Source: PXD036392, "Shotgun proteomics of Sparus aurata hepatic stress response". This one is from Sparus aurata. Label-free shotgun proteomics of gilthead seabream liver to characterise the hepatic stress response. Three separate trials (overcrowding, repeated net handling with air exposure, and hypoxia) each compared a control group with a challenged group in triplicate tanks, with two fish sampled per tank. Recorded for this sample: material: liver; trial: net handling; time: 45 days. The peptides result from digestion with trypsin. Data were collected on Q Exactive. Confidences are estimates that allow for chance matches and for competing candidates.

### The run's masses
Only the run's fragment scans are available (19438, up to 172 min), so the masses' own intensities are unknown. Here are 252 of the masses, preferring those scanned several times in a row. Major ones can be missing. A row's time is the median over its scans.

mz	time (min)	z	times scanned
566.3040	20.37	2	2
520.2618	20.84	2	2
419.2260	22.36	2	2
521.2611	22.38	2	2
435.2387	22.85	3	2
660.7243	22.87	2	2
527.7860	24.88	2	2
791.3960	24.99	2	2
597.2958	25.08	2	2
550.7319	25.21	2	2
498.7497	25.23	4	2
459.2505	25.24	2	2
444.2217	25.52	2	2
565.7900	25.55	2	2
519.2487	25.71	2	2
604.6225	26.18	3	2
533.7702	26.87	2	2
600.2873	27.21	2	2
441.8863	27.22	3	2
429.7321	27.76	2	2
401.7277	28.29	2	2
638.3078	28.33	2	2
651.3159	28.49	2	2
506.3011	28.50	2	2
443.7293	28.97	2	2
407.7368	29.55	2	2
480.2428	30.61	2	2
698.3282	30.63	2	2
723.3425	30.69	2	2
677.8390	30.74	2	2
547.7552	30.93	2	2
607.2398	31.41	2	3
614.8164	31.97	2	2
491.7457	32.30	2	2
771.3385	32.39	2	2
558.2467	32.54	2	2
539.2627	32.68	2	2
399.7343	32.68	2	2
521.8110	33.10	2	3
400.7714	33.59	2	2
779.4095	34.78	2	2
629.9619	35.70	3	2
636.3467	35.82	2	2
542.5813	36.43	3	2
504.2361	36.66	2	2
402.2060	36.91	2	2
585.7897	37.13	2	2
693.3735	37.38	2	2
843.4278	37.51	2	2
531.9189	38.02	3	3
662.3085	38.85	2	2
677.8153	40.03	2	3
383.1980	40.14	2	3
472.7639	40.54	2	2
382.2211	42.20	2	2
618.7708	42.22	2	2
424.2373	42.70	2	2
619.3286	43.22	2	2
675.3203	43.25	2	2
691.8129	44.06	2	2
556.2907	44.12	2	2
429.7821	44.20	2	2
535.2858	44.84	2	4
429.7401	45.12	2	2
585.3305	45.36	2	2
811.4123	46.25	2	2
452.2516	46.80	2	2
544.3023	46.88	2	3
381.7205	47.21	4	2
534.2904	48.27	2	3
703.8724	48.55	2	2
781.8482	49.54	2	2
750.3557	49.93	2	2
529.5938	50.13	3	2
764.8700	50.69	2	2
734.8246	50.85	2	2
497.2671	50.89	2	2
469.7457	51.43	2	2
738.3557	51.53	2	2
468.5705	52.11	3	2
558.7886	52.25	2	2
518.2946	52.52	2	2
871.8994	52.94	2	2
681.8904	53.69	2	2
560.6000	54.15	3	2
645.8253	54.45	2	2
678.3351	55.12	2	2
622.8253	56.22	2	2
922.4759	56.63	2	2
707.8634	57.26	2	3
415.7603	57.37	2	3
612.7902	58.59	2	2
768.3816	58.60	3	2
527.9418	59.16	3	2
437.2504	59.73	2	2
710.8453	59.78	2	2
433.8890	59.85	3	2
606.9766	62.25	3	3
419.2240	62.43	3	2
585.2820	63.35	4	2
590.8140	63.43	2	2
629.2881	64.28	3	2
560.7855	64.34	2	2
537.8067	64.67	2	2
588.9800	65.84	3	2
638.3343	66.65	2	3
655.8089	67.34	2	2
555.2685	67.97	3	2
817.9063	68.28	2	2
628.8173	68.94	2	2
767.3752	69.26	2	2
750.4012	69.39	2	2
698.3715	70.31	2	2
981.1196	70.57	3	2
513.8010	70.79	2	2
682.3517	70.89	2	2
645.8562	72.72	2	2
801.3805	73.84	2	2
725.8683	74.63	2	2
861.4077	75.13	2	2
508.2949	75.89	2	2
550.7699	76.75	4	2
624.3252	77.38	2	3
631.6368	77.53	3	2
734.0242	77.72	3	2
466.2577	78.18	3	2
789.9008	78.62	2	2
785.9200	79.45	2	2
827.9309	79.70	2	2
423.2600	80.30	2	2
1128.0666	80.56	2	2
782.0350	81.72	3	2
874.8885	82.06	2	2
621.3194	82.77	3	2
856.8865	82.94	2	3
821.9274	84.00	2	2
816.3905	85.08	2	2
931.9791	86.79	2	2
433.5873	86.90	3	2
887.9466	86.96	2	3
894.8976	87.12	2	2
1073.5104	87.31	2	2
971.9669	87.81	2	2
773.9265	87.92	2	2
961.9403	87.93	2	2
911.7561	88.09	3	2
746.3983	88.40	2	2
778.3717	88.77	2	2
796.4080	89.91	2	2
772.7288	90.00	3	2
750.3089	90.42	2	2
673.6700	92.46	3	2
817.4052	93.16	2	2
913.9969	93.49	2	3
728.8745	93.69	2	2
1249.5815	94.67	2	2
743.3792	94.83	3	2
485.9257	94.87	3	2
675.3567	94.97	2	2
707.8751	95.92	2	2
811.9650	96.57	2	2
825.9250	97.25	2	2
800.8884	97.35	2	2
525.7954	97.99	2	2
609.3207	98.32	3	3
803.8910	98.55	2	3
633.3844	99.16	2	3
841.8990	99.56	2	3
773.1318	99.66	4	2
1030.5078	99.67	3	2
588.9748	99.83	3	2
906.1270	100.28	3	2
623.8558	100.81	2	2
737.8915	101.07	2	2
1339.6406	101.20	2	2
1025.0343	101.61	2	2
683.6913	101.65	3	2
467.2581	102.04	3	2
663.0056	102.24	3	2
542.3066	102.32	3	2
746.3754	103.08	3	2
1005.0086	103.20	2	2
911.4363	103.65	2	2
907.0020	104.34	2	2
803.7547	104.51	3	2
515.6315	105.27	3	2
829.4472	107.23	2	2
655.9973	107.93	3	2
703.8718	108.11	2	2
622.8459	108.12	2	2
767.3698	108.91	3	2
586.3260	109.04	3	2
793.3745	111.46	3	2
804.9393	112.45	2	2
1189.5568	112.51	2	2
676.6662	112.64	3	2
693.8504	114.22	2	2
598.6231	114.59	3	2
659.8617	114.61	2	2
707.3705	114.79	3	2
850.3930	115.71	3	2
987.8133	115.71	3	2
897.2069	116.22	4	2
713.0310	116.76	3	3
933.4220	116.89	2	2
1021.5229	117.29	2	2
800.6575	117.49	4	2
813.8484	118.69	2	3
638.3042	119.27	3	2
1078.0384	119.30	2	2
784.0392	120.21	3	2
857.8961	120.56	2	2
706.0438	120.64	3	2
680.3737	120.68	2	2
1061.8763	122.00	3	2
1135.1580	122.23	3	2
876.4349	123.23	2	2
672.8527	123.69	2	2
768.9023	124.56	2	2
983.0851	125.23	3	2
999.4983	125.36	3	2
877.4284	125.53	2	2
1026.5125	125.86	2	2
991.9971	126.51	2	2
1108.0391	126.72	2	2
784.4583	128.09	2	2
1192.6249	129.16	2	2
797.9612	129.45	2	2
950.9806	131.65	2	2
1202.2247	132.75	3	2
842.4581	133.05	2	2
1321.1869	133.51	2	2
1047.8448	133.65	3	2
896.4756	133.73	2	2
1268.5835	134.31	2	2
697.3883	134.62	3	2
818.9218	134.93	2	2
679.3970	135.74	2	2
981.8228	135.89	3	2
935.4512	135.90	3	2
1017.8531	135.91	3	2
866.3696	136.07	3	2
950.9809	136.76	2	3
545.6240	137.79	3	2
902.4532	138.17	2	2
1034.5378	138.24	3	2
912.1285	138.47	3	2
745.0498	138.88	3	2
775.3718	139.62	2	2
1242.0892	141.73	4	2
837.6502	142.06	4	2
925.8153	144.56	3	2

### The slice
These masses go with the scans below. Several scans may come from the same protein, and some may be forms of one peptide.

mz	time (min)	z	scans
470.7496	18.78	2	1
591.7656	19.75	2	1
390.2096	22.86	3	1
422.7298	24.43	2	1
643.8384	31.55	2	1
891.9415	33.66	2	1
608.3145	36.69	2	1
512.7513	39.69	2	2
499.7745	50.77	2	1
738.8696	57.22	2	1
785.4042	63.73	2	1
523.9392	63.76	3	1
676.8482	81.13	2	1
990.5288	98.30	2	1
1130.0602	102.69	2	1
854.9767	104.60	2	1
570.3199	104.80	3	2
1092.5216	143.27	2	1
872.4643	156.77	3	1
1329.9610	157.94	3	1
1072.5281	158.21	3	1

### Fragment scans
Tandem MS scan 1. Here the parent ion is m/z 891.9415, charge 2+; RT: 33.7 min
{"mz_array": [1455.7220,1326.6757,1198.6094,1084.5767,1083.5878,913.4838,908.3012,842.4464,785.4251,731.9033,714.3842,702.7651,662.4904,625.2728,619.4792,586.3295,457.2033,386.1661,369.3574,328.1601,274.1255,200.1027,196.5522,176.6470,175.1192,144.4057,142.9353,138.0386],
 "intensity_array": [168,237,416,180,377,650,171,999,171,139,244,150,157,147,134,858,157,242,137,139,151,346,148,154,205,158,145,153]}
Hits:
1. AQQEQN[+0.9840]GLAGAQPSQVR, 98%
Fragment matches:
175.12 → y1
200.10 → b2
328.16 → b3
386.17 → internal QQE
457.20 → b4
586.33 → y5
714.38 → y6
785.43 → y7
842.45 → y8
913.48 → y9
1083.59 → y11
1198.61 → y12
1326.68 → y13
1455.72 → y14

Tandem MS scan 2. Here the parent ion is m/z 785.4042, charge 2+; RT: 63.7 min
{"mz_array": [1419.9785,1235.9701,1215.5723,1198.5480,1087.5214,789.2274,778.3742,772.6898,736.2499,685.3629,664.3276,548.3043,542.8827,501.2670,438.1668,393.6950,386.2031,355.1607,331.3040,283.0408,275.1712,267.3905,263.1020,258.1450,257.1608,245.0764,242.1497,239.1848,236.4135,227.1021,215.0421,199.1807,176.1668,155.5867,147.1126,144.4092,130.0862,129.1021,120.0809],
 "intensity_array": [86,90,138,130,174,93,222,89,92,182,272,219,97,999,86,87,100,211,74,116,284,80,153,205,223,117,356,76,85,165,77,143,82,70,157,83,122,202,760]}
Hits:
1. AGIIQDTWHTATQK, 99%
Fragment matches:
129.10 → y1-H2O
130.09 → y1-NH3
147.11 → y1
242.15 → b3
257.16 → y2-H2O
258.15 → y2-NH3
275.17 → y2
548.30 → y5
685.36 → y6
1087.52 → y9
1198.55 → y10-NH3
1215.57 → y10

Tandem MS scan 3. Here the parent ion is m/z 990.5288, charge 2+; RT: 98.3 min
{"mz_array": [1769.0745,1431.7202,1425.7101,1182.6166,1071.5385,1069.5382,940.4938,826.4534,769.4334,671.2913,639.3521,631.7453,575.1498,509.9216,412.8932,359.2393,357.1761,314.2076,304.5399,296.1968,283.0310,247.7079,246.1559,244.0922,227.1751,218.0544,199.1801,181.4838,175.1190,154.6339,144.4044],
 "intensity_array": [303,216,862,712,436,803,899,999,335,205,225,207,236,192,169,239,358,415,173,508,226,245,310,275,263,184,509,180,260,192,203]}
Hits:
1. ILSLQDQLENGPNAQLAR, 99%
Fragment matches:
175.12 → y1
199.18 → a2
227.18 → b2
244.09 → internal QD
246.16 → y2
296.20 → b3-H2O
314.21 → b3
357.18 → internal LQD
359.24 → y3
769.43 → y7
826.45 → y8
940.49 → y9
1069.54 → y10
1182.62 → y11
1425.71 → y13

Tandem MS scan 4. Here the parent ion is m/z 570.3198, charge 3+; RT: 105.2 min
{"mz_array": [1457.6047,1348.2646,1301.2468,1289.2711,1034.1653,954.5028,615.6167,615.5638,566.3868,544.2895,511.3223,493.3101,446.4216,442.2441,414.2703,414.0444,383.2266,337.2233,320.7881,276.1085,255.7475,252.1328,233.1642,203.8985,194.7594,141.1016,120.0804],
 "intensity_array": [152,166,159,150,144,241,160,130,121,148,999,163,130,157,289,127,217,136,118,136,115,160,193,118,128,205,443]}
Hits:
1. LFSSHLTPALMPPGLK, 90%
Fragment matches:
120.08 → imm(F)
233.16 → a2
252.13 → internal PPG
383.23 → internal LTPA
414.27 → y4
442.24 → b8++
511.32 → y5
954.50 → b9

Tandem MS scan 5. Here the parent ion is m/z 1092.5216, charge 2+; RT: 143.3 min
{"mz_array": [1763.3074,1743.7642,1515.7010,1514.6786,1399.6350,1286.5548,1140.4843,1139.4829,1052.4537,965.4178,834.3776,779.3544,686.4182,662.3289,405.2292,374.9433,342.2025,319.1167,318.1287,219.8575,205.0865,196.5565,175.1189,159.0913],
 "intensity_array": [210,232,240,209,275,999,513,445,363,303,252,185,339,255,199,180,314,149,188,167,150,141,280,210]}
Hits:
1. ILDVTENIFSSMGDAGEMVR, 99%
Fragment matches:
175.12 → y1
342.20 → b3
405.23 → y3
662.33 → y6
834.38 → y8
965.42 → y9
1052.45 → y10
1139.48 → y11
1140.48 → y11 13C
1286.55 → y12
1399.64 → y13
1743.76 → y16

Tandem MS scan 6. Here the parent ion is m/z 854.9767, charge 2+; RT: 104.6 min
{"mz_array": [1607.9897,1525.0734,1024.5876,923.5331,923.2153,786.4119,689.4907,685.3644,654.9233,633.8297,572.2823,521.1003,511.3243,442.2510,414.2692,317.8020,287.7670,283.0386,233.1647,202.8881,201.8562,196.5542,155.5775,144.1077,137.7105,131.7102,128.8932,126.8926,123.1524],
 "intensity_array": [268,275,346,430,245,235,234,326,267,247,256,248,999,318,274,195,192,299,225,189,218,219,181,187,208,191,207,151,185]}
Hits:
1. LFSSHLTPALMPPGLK, 90%
Fragment matches:
233.16 → a2
414.27 → y4
511.32 → y5
572.28 → b5
685.36 → b6
786.41 → b7
923.53 → y9
1024.59 → y10

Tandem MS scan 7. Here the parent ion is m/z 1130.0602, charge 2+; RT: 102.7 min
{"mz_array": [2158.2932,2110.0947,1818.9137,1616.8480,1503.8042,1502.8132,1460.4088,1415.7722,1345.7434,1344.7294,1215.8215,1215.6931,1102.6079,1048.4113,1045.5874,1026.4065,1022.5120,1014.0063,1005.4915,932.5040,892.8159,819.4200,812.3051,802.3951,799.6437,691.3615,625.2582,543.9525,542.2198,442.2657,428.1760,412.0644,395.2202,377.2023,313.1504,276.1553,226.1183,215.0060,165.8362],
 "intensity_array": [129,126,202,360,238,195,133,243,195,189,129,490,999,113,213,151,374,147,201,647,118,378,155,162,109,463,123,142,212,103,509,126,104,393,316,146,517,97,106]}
Hits:
1. NTPQSDNSAELGLLQNSLTEK, 99%
Fragment matches:
226.12 → internal PQ
276.16 → y2
313.15 → b3
377.20 → y3
428.18 → internal PQSD
542.22 → internal PQSDN
625.26 → b6-H2O
691.36 → y6
802.40 → y7-NH3
819.42 → y7
932.50 → y8
1014.01 → y19-NH3++
1022.51 → y19++
1026.41 → b10-H2O
1045.59 → y9
1102.61 → y10
1215.69 → y11
1344.73 → y12
1345.74 → y12 13C
1415.77 → y13
1502.81 → y14
1503.80 → y14 13C
1616.85 → y15
1818.91 → y17

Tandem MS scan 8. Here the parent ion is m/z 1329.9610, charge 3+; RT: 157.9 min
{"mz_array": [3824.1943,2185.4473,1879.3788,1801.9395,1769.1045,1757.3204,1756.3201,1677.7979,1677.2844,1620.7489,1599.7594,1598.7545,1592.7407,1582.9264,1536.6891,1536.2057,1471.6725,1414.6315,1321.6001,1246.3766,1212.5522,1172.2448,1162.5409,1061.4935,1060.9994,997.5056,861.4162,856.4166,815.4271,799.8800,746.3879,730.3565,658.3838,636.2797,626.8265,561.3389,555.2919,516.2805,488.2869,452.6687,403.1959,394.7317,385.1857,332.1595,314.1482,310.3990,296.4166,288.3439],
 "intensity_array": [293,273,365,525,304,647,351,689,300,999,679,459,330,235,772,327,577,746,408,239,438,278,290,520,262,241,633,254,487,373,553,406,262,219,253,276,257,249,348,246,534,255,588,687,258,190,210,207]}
Hits:
1. MTPFSALGLELWSMTSDIFFDNFFITDDRNTAER, 90%
Fragment matches:
314.15 → internal PFS-H2O
332.16 → internal PFS
403.20 → internal PFSA
516.28 → internal PFSAL
730.36 → b7-H2O
746.39 → y6
799.88 → y13++
861.42 → y7
1061.00 → y17++
1061.49 → y17++ 13C
1212.55 → y20++
1321.60 → y22++
1414.63 → y23++
1598.75 → y13
1599.76 → y13 13C
1620.75 → y27++
1677.28 → y28++
1677.80 → y28++ 13C
1756.32 → y30++

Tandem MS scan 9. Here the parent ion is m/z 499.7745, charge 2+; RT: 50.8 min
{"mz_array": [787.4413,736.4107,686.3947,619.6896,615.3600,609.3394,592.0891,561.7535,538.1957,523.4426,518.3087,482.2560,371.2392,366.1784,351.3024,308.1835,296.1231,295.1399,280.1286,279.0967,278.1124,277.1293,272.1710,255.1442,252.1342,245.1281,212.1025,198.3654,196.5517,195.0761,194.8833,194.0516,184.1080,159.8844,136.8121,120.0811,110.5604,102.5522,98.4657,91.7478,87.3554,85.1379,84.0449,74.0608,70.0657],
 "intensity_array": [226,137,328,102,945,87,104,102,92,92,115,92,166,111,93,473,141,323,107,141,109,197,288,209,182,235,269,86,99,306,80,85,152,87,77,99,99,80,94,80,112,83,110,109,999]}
Hits:
1. NPTAPFVPR, 99%
Fragment matches:
70.07 → imm(P)
74.06 → imm(T)
120.08 → imm(F)
184.11 → a2
195.08 → b2-NH3
212.10 → b2
245.13 → internal PF
255.14 → y2-NH3
272.17 → y2
295.14 → b3-H2O
296.12 → b3-NH3
308.18 → y5++
366.18 → b4-H2O
371.24 → y3
518.31 → y4
615.36 → y5
686.39 → y6
787.44 → y7

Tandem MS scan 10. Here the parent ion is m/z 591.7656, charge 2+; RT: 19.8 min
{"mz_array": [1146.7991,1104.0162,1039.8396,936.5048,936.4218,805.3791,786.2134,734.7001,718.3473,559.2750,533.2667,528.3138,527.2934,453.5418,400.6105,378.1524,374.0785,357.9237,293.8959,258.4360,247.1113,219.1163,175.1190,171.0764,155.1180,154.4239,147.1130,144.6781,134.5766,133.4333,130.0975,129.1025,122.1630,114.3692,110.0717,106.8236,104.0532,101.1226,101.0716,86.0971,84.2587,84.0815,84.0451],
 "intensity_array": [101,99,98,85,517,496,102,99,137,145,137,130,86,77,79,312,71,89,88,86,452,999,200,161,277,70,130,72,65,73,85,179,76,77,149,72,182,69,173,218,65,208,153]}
Hits:
1. M[+15.9949]VMSQGGTAER, 99%
Fragment matches:
84.05 → imm(E-H2O)
101.07 → imm(Q)
104.05 → imm(M)
175.12 → y1
219.12 → a2
247.11 → b2
378.15 → b3
533.27 → y5
718.35 → y7
805.38 → y8
936.42 → y9

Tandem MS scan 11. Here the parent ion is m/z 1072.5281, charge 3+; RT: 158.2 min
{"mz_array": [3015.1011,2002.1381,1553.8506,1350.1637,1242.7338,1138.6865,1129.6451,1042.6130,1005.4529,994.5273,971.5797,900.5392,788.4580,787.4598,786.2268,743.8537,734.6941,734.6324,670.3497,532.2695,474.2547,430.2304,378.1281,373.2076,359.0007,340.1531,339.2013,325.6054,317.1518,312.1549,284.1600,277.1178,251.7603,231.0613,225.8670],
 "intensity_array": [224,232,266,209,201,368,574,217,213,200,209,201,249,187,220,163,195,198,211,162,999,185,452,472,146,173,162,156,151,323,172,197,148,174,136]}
Hits:
1. DDFLTGDQLMFEYSPDVISAALSLLTPEK, 90%
Fragment matches:
231.06 → b2
277.12 → internal FE
312.15 → internal PDV
373.21 → y3
378.13 → b3
474.25 → y4
787.46 → y7
900.54 → y8
971.58 → y9
1005.45 → b9
1042.61 → y10
1129.65 → y11
1242.73 → y12

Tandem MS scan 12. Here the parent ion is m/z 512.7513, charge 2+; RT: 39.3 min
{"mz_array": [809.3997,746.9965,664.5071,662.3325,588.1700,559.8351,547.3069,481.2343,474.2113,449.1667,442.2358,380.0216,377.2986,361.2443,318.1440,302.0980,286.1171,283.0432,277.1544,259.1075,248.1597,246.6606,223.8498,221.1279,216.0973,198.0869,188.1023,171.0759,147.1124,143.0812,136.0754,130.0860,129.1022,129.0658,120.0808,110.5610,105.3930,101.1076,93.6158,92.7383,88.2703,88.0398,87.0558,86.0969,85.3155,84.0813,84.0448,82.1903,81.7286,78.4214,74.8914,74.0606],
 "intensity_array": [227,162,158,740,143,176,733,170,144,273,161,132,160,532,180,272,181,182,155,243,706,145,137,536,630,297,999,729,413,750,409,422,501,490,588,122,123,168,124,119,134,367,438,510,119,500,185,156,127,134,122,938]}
Hits:
1. NTFDGELTK, 99%
Fragment matches:
74.06 → imm(T)
84.04 → imm(E-H2O)
84.08 → imm(K-NH3)
86.10 → imm(L/I)
87.06 → a1
88.04 → imm(D)
101.11 → imm(K)
120.08 → imm(F)
129.10 → y1-H2O
130.09 → y1-NH3
147.11 → y1
188.10 → a2
198.09 → b2-H2O
216.10 → b2
248.16 → y2
302.10 → internal DGE
361.24 → y3
449.17 → internal FDGE
547.31 → y5
662.33 → y6
809.40 → y7

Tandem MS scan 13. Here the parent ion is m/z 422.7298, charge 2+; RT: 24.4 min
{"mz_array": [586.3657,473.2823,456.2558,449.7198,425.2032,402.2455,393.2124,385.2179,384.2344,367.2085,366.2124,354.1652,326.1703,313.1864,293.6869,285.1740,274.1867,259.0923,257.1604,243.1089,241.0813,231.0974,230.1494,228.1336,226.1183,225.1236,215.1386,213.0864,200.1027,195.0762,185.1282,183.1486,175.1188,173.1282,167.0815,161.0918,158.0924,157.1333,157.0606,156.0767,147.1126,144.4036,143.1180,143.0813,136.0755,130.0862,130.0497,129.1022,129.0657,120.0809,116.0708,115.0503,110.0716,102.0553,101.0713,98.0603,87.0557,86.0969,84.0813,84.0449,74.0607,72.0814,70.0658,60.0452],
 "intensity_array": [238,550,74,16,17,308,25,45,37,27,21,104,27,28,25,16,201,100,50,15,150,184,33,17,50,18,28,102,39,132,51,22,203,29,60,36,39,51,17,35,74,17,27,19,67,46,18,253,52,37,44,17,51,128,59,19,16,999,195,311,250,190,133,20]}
Hits:
1. EELAQVR, 98%
Fragment matches:
72.08 → imm(V)
84.04 → imm(E-H2O)
86.10 → imm(L/I)
101.07 → imm(Q)
102.06 → a1
157.13 → internal LA-CO
158.09 → y1-NH3
175.12 → y1
185.13 → internal LA
200.10 → internal AQ
228.13 → internal QV
231.10 → a2
241.08 → b2-H2O
257.16 → y2-NH3
259.09 → b2
274.19 → y2
285.17 → y5-NH3++
293.69 → y5++
313.19 → internal LAQ
354.17 → b3-H2O
384.23 → y3-H2O
385.22 → y3-NH3
402.25 → y3
425.20 → b4-H2O
456.26 → y4-NH3
473.28 → y4
586.37 → y5

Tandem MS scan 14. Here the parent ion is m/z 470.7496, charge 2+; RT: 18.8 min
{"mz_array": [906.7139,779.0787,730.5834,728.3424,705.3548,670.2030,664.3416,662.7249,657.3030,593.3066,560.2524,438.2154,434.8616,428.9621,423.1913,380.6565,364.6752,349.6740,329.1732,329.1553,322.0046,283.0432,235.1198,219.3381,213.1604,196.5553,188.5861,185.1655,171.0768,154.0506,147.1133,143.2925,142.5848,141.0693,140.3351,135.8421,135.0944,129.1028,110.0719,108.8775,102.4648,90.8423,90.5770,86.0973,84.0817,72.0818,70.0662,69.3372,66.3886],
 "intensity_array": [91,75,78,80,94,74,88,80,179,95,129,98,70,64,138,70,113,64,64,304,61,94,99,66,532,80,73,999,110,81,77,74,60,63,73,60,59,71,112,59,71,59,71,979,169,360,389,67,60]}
Hits:
1. LVAPHM[+15.9949]EK, 99%
Fragment matches:
70.07 → imm(P)
72.08 → imm(V)
84.08 → imm(K-NH3)
86.10 → imm(L/I)
110.07 → imm(H)
129.10 → y1-H2O
147.11 → y1
185.17 → a2
213.16 → b2
235.12 → internal PH
329.16 → y5++
364.68 → y6++
423.19 → y3
560.25 → y4
593.31 → y5-CH4SO
657.30 → y5
664.34 → y6-CH4SO
728.34 → y6

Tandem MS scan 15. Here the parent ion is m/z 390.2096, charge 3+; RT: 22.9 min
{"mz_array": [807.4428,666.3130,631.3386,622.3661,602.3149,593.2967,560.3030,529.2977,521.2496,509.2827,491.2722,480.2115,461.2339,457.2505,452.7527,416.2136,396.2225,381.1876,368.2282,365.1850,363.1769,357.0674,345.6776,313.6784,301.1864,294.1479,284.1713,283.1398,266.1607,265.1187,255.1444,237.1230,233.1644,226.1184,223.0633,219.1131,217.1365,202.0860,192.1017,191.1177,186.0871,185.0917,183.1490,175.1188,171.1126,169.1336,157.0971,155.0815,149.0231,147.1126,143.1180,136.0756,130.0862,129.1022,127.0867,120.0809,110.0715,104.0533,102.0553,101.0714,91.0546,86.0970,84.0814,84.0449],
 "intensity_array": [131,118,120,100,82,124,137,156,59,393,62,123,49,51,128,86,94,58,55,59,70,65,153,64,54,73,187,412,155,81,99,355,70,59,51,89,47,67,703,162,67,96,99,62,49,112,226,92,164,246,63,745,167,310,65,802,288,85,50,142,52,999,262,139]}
Hits:
1. YTPGQLPQHK, 99%
Fragment matches:
84.04 → imm(Q-NH3)
84.08 → imm(K-NH3)
86.10 → imm(L/I)
101.07 → imm(Q)
110.07 → imm(H)
129.10 → y1-H2O
130.09 → y1-NH3
136.08 → imm(Y)
147.11 → y1
237.12 → a2
255.14 → y4++
265.12 → b2
266.16 → y2-H2O
283.14 → internal PGQ
284.17 → y2
363.18 → internal PQH
396.22 → internal PGQL
452.75 → y8++
491.27 → y4-H2O
509.28 → y4
622.37 → y5
807.44 → y7

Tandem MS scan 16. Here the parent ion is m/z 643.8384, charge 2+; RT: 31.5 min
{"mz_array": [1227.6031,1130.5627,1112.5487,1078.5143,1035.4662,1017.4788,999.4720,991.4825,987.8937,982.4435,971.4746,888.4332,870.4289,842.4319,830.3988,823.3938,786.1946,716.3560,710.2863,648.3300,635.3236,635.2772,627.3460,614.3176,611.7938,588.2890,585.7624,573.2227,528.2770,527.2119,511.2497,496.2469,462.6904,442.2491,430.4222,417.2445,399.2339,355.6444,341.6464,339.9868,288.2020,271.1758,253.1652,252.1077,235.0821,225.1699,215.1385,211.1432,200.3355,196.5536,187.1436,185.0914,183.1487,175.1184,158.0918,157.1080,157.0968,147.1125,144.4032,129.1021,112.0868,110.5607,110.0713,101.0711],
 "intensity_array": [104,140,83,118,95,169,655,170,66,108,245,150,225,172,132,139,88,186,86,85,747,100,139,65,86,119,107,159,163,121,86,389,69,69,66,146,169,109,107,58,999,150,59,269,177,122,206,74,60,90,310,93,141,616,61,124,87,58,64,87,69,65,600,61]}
Hits:
1. RLEEVNEELR, 99%
Fragment matches:
112.09 → imm(R-NH3)
157.11 → y1-H2O
158.09 → y1-NH3
175.12 → y1
253.17 → b2-NH3
271.18 → y2-NH3
288.20 → y2
399.23 → b3
417.24 → y3
511.25 → b4-NH3
528.28 → b4
627.35 → b5
635.32 → precursor-NH3++
842.43 → a7
870.43 → b7
888.43 → y7
971.47 → a8
982.44 → b8-NH3
999.47 → b8
1017.48 → y8
1112.55 → b9
1130.56 → y9

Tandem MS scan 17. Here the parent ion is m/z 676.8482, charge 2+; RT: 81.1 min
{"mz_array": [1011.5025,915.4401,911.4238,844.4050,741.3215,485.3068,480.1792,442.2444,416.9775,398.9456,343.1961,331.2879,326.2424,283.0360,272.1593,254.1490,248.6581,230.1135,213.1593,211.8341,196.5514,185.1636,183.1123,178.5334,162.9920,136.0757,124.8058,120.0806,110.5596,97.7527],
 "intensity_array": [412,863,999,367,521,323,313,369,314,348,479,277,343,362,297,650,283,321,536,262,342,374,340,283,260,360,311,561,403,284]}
Hits:
1. LSAAVGLC[+57.0215]DTAFK, 90%
Fragment matches:
120.08 → imm(F)
183.11 → b2-H2O
230.11 → internal SAA
254.15 → b3-H2O
272.16 → b3
343.20 → b4
741.32 → y6
911.42 → y8

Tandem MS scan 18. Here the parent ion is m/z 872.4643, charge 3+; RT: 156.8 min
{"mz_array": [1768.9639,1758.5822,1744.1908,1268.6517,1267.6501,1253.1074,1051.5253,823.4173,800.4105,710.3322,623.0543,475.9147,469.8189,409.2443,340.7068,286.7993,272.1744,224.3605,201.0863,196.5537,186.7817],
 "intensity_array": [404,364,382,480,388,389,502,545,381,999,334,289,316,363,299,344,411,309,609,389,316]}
Hits:
1. WLLLC[+57.0215]NPGLAELIAEVIGEDYVK, 90%
Fragment matches:
201.09 → internal AE
272.17 → a2
409.24 → y3
710.33 → y6
800.41 → b6
823.42 → y7
1051.53 → y9
1267.65 → b11
1268.65 → b11 13C

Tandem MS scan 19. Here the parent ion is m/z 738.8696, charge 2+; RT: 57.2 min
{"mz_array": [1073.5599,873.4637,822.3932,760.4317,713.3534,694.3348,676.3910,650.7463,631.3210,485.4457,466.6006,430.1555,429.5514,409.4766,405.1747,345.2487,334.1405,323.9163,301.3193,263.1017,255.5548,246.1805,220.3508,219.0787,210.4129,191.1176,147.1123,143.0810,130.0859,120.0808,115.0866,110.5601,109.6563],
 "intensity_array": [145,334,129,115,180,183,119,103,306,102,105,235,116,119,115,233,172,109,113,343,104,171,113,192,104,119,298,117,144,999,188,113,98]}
Hits:
1. AAFDAQDDQAVVVK, 90%
Fragment matches:
115.09 → a2
120.08 → imm(F)
130.09 → y1-NH3
143.08 → b2
147.11 → y1
246.18 → y2
263.10 → internal FD
334.14 → internal AFD
345.25 → y3
405.17 → b4
430.16 → internal DAQD
873.46 → y8

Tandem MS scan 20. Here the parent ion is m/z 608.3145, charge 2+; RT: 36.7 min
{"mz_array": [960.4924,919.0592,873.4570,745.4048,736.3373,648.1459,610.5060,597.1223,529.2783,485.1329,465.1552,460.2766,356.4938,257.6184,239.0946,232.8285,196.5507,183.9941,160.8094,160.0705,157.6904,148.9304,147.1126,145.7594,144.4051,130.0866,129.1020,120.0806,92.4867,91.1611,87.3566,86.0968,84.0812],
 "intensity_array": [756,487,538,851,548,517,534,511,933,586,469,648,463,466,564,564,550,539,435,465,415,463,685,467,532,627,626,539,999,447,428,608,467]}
Hits:
1. TGPSQADVEAIK, 99%
Fragment matches:
84.08 → imm(K-NH3)
86.10 → imm(L/I)
129.10 → y1-H2O
130.09 → y1-NH3
147.11 → y1
460.28 → y4
529.28 → y10++
745.40 → y7
873.46 → y8
960.49 → y9

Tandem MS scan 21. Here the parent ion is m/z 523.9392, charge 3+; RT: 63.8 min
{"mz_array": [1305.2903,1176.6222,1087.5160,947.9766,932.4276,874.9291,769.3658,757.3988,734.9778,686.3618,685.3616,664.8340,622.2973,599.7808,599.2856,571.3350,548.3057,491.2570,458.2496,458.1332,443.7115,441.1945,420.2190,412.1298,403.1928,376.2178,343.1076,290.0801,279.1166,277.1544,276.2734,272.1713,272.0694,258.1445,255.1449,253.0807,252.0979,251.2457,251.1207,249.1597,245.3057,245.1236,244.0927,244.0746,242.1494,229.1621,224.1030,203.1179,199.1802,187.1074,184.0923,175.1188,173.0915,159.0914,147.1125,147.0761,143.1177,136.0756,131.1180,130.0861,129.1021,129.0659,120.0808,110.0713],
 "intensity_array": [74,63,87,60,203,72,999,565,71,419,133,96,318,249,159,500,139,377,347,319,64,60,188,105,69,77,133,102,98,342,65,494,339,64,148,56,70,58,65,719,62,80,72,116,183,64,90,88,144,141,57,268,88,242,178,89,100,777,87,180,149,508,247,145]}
Same neutral mass as scan 2, in a different charge state and at about the same time. The peaks in common include that scan's b3, y1, y5, y6 and y9.
Hits:
1. AGIIQDTWHTATQK, 99%
Fragment matches:
110.07 → imm(H)
129.07 → b2
129.10 → y1-H2O
130.09 → y1-NH3
147.11 → y1
159.09 → imm(W)
242.15 → b3
258.14 → y2-NH3
376.22 → y3
548.31 → y5
599.29 → y10-H2O++
599.78 → y10-NH3++
664.83 → y11++
685.36 → y6
1087.52 → y9

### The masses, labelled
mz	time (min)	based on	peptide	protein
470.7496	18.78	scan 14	LVAPHM[+15.9949]EK	dhrs4
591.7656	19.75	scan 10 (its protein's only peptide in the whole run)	M[+15.9949]VMSQGGTAER	spats2 (rests on one peptide)
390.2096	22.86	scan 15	YTPGQLPQHK	FUCA1
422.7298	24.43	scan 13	EELAQVR	RRBP1
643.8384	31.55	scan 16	RLEEVNEELR	RRBP1
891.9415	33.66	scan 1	AQQEQN[+0.9840]GLAGAQPSQVR	RRBP1
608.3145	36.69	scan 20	TGPSQADVEAIK	SNRPA1
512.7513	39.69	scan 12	NTFDGELTK	P4HB
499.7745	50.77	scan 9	NPTAPFVPR	PYGL
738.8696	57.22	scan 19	AAFDAQDDQAVVVK	TLN1
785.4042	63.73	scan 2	AGIIQDTWHTATQK	RRBP1
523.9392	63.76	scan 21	AGIIQDTWHTATQK	RRBP1
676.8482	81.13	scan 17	LSAAVGLC[+57.0215]DTAFK	VARS1
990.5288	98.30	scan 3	ILSLQDQLENGPNAQLAR	RRBP1
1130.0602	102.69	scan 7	NTPQSDNSAELGLLQNSLTEK	RRBP1
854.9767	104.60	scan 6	LFSSHLTPALMPPGLK	Sulfotransferase (A0A671Z0U9)
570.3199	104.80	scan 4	LFSSHLTPALMPPGLK	Sulfotransferase (A0A671Z0U9)
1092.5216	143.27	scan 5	ILDVTENIFSSMGDAGEMVR	TLN1
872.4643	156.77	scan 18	WLLLC[+57.0215]NPGLAELIAEVIGEDYVK	PYGL
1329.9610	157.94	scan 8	MTPFSALGLELWSMTSDIFFDNFFITDDRNTAER	CANX
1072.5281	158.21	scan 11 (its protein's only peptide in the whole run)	DDFLTGDQLMFEYSPDVISAALSLLTPEK	NRDC (rests on one peptide)

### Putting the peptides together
- Scans 1, 2, 3, 7, 13, 16 and 21: 6 peptides of Ribosome binding protein 1a (RRBP1, A0A671YV38). These scans cover residues 343-356, 445-462, 548-557, 710-730, 941-947 and 957-973 of its 1092 residues.
- Scans 5 and 19: 2 peptides of Talin 1 (TLN1, A0A671YDV1). These scans cover residues 808-827 and 2478-2491 of its 2544 residues.
- Scans 9 and 18: 2 peptides of Alpha-1,4 glucan phosphorylase (PYGL, A0A671WEA0). These scans cover residues 490-512 and 592-600 of its 853 residues.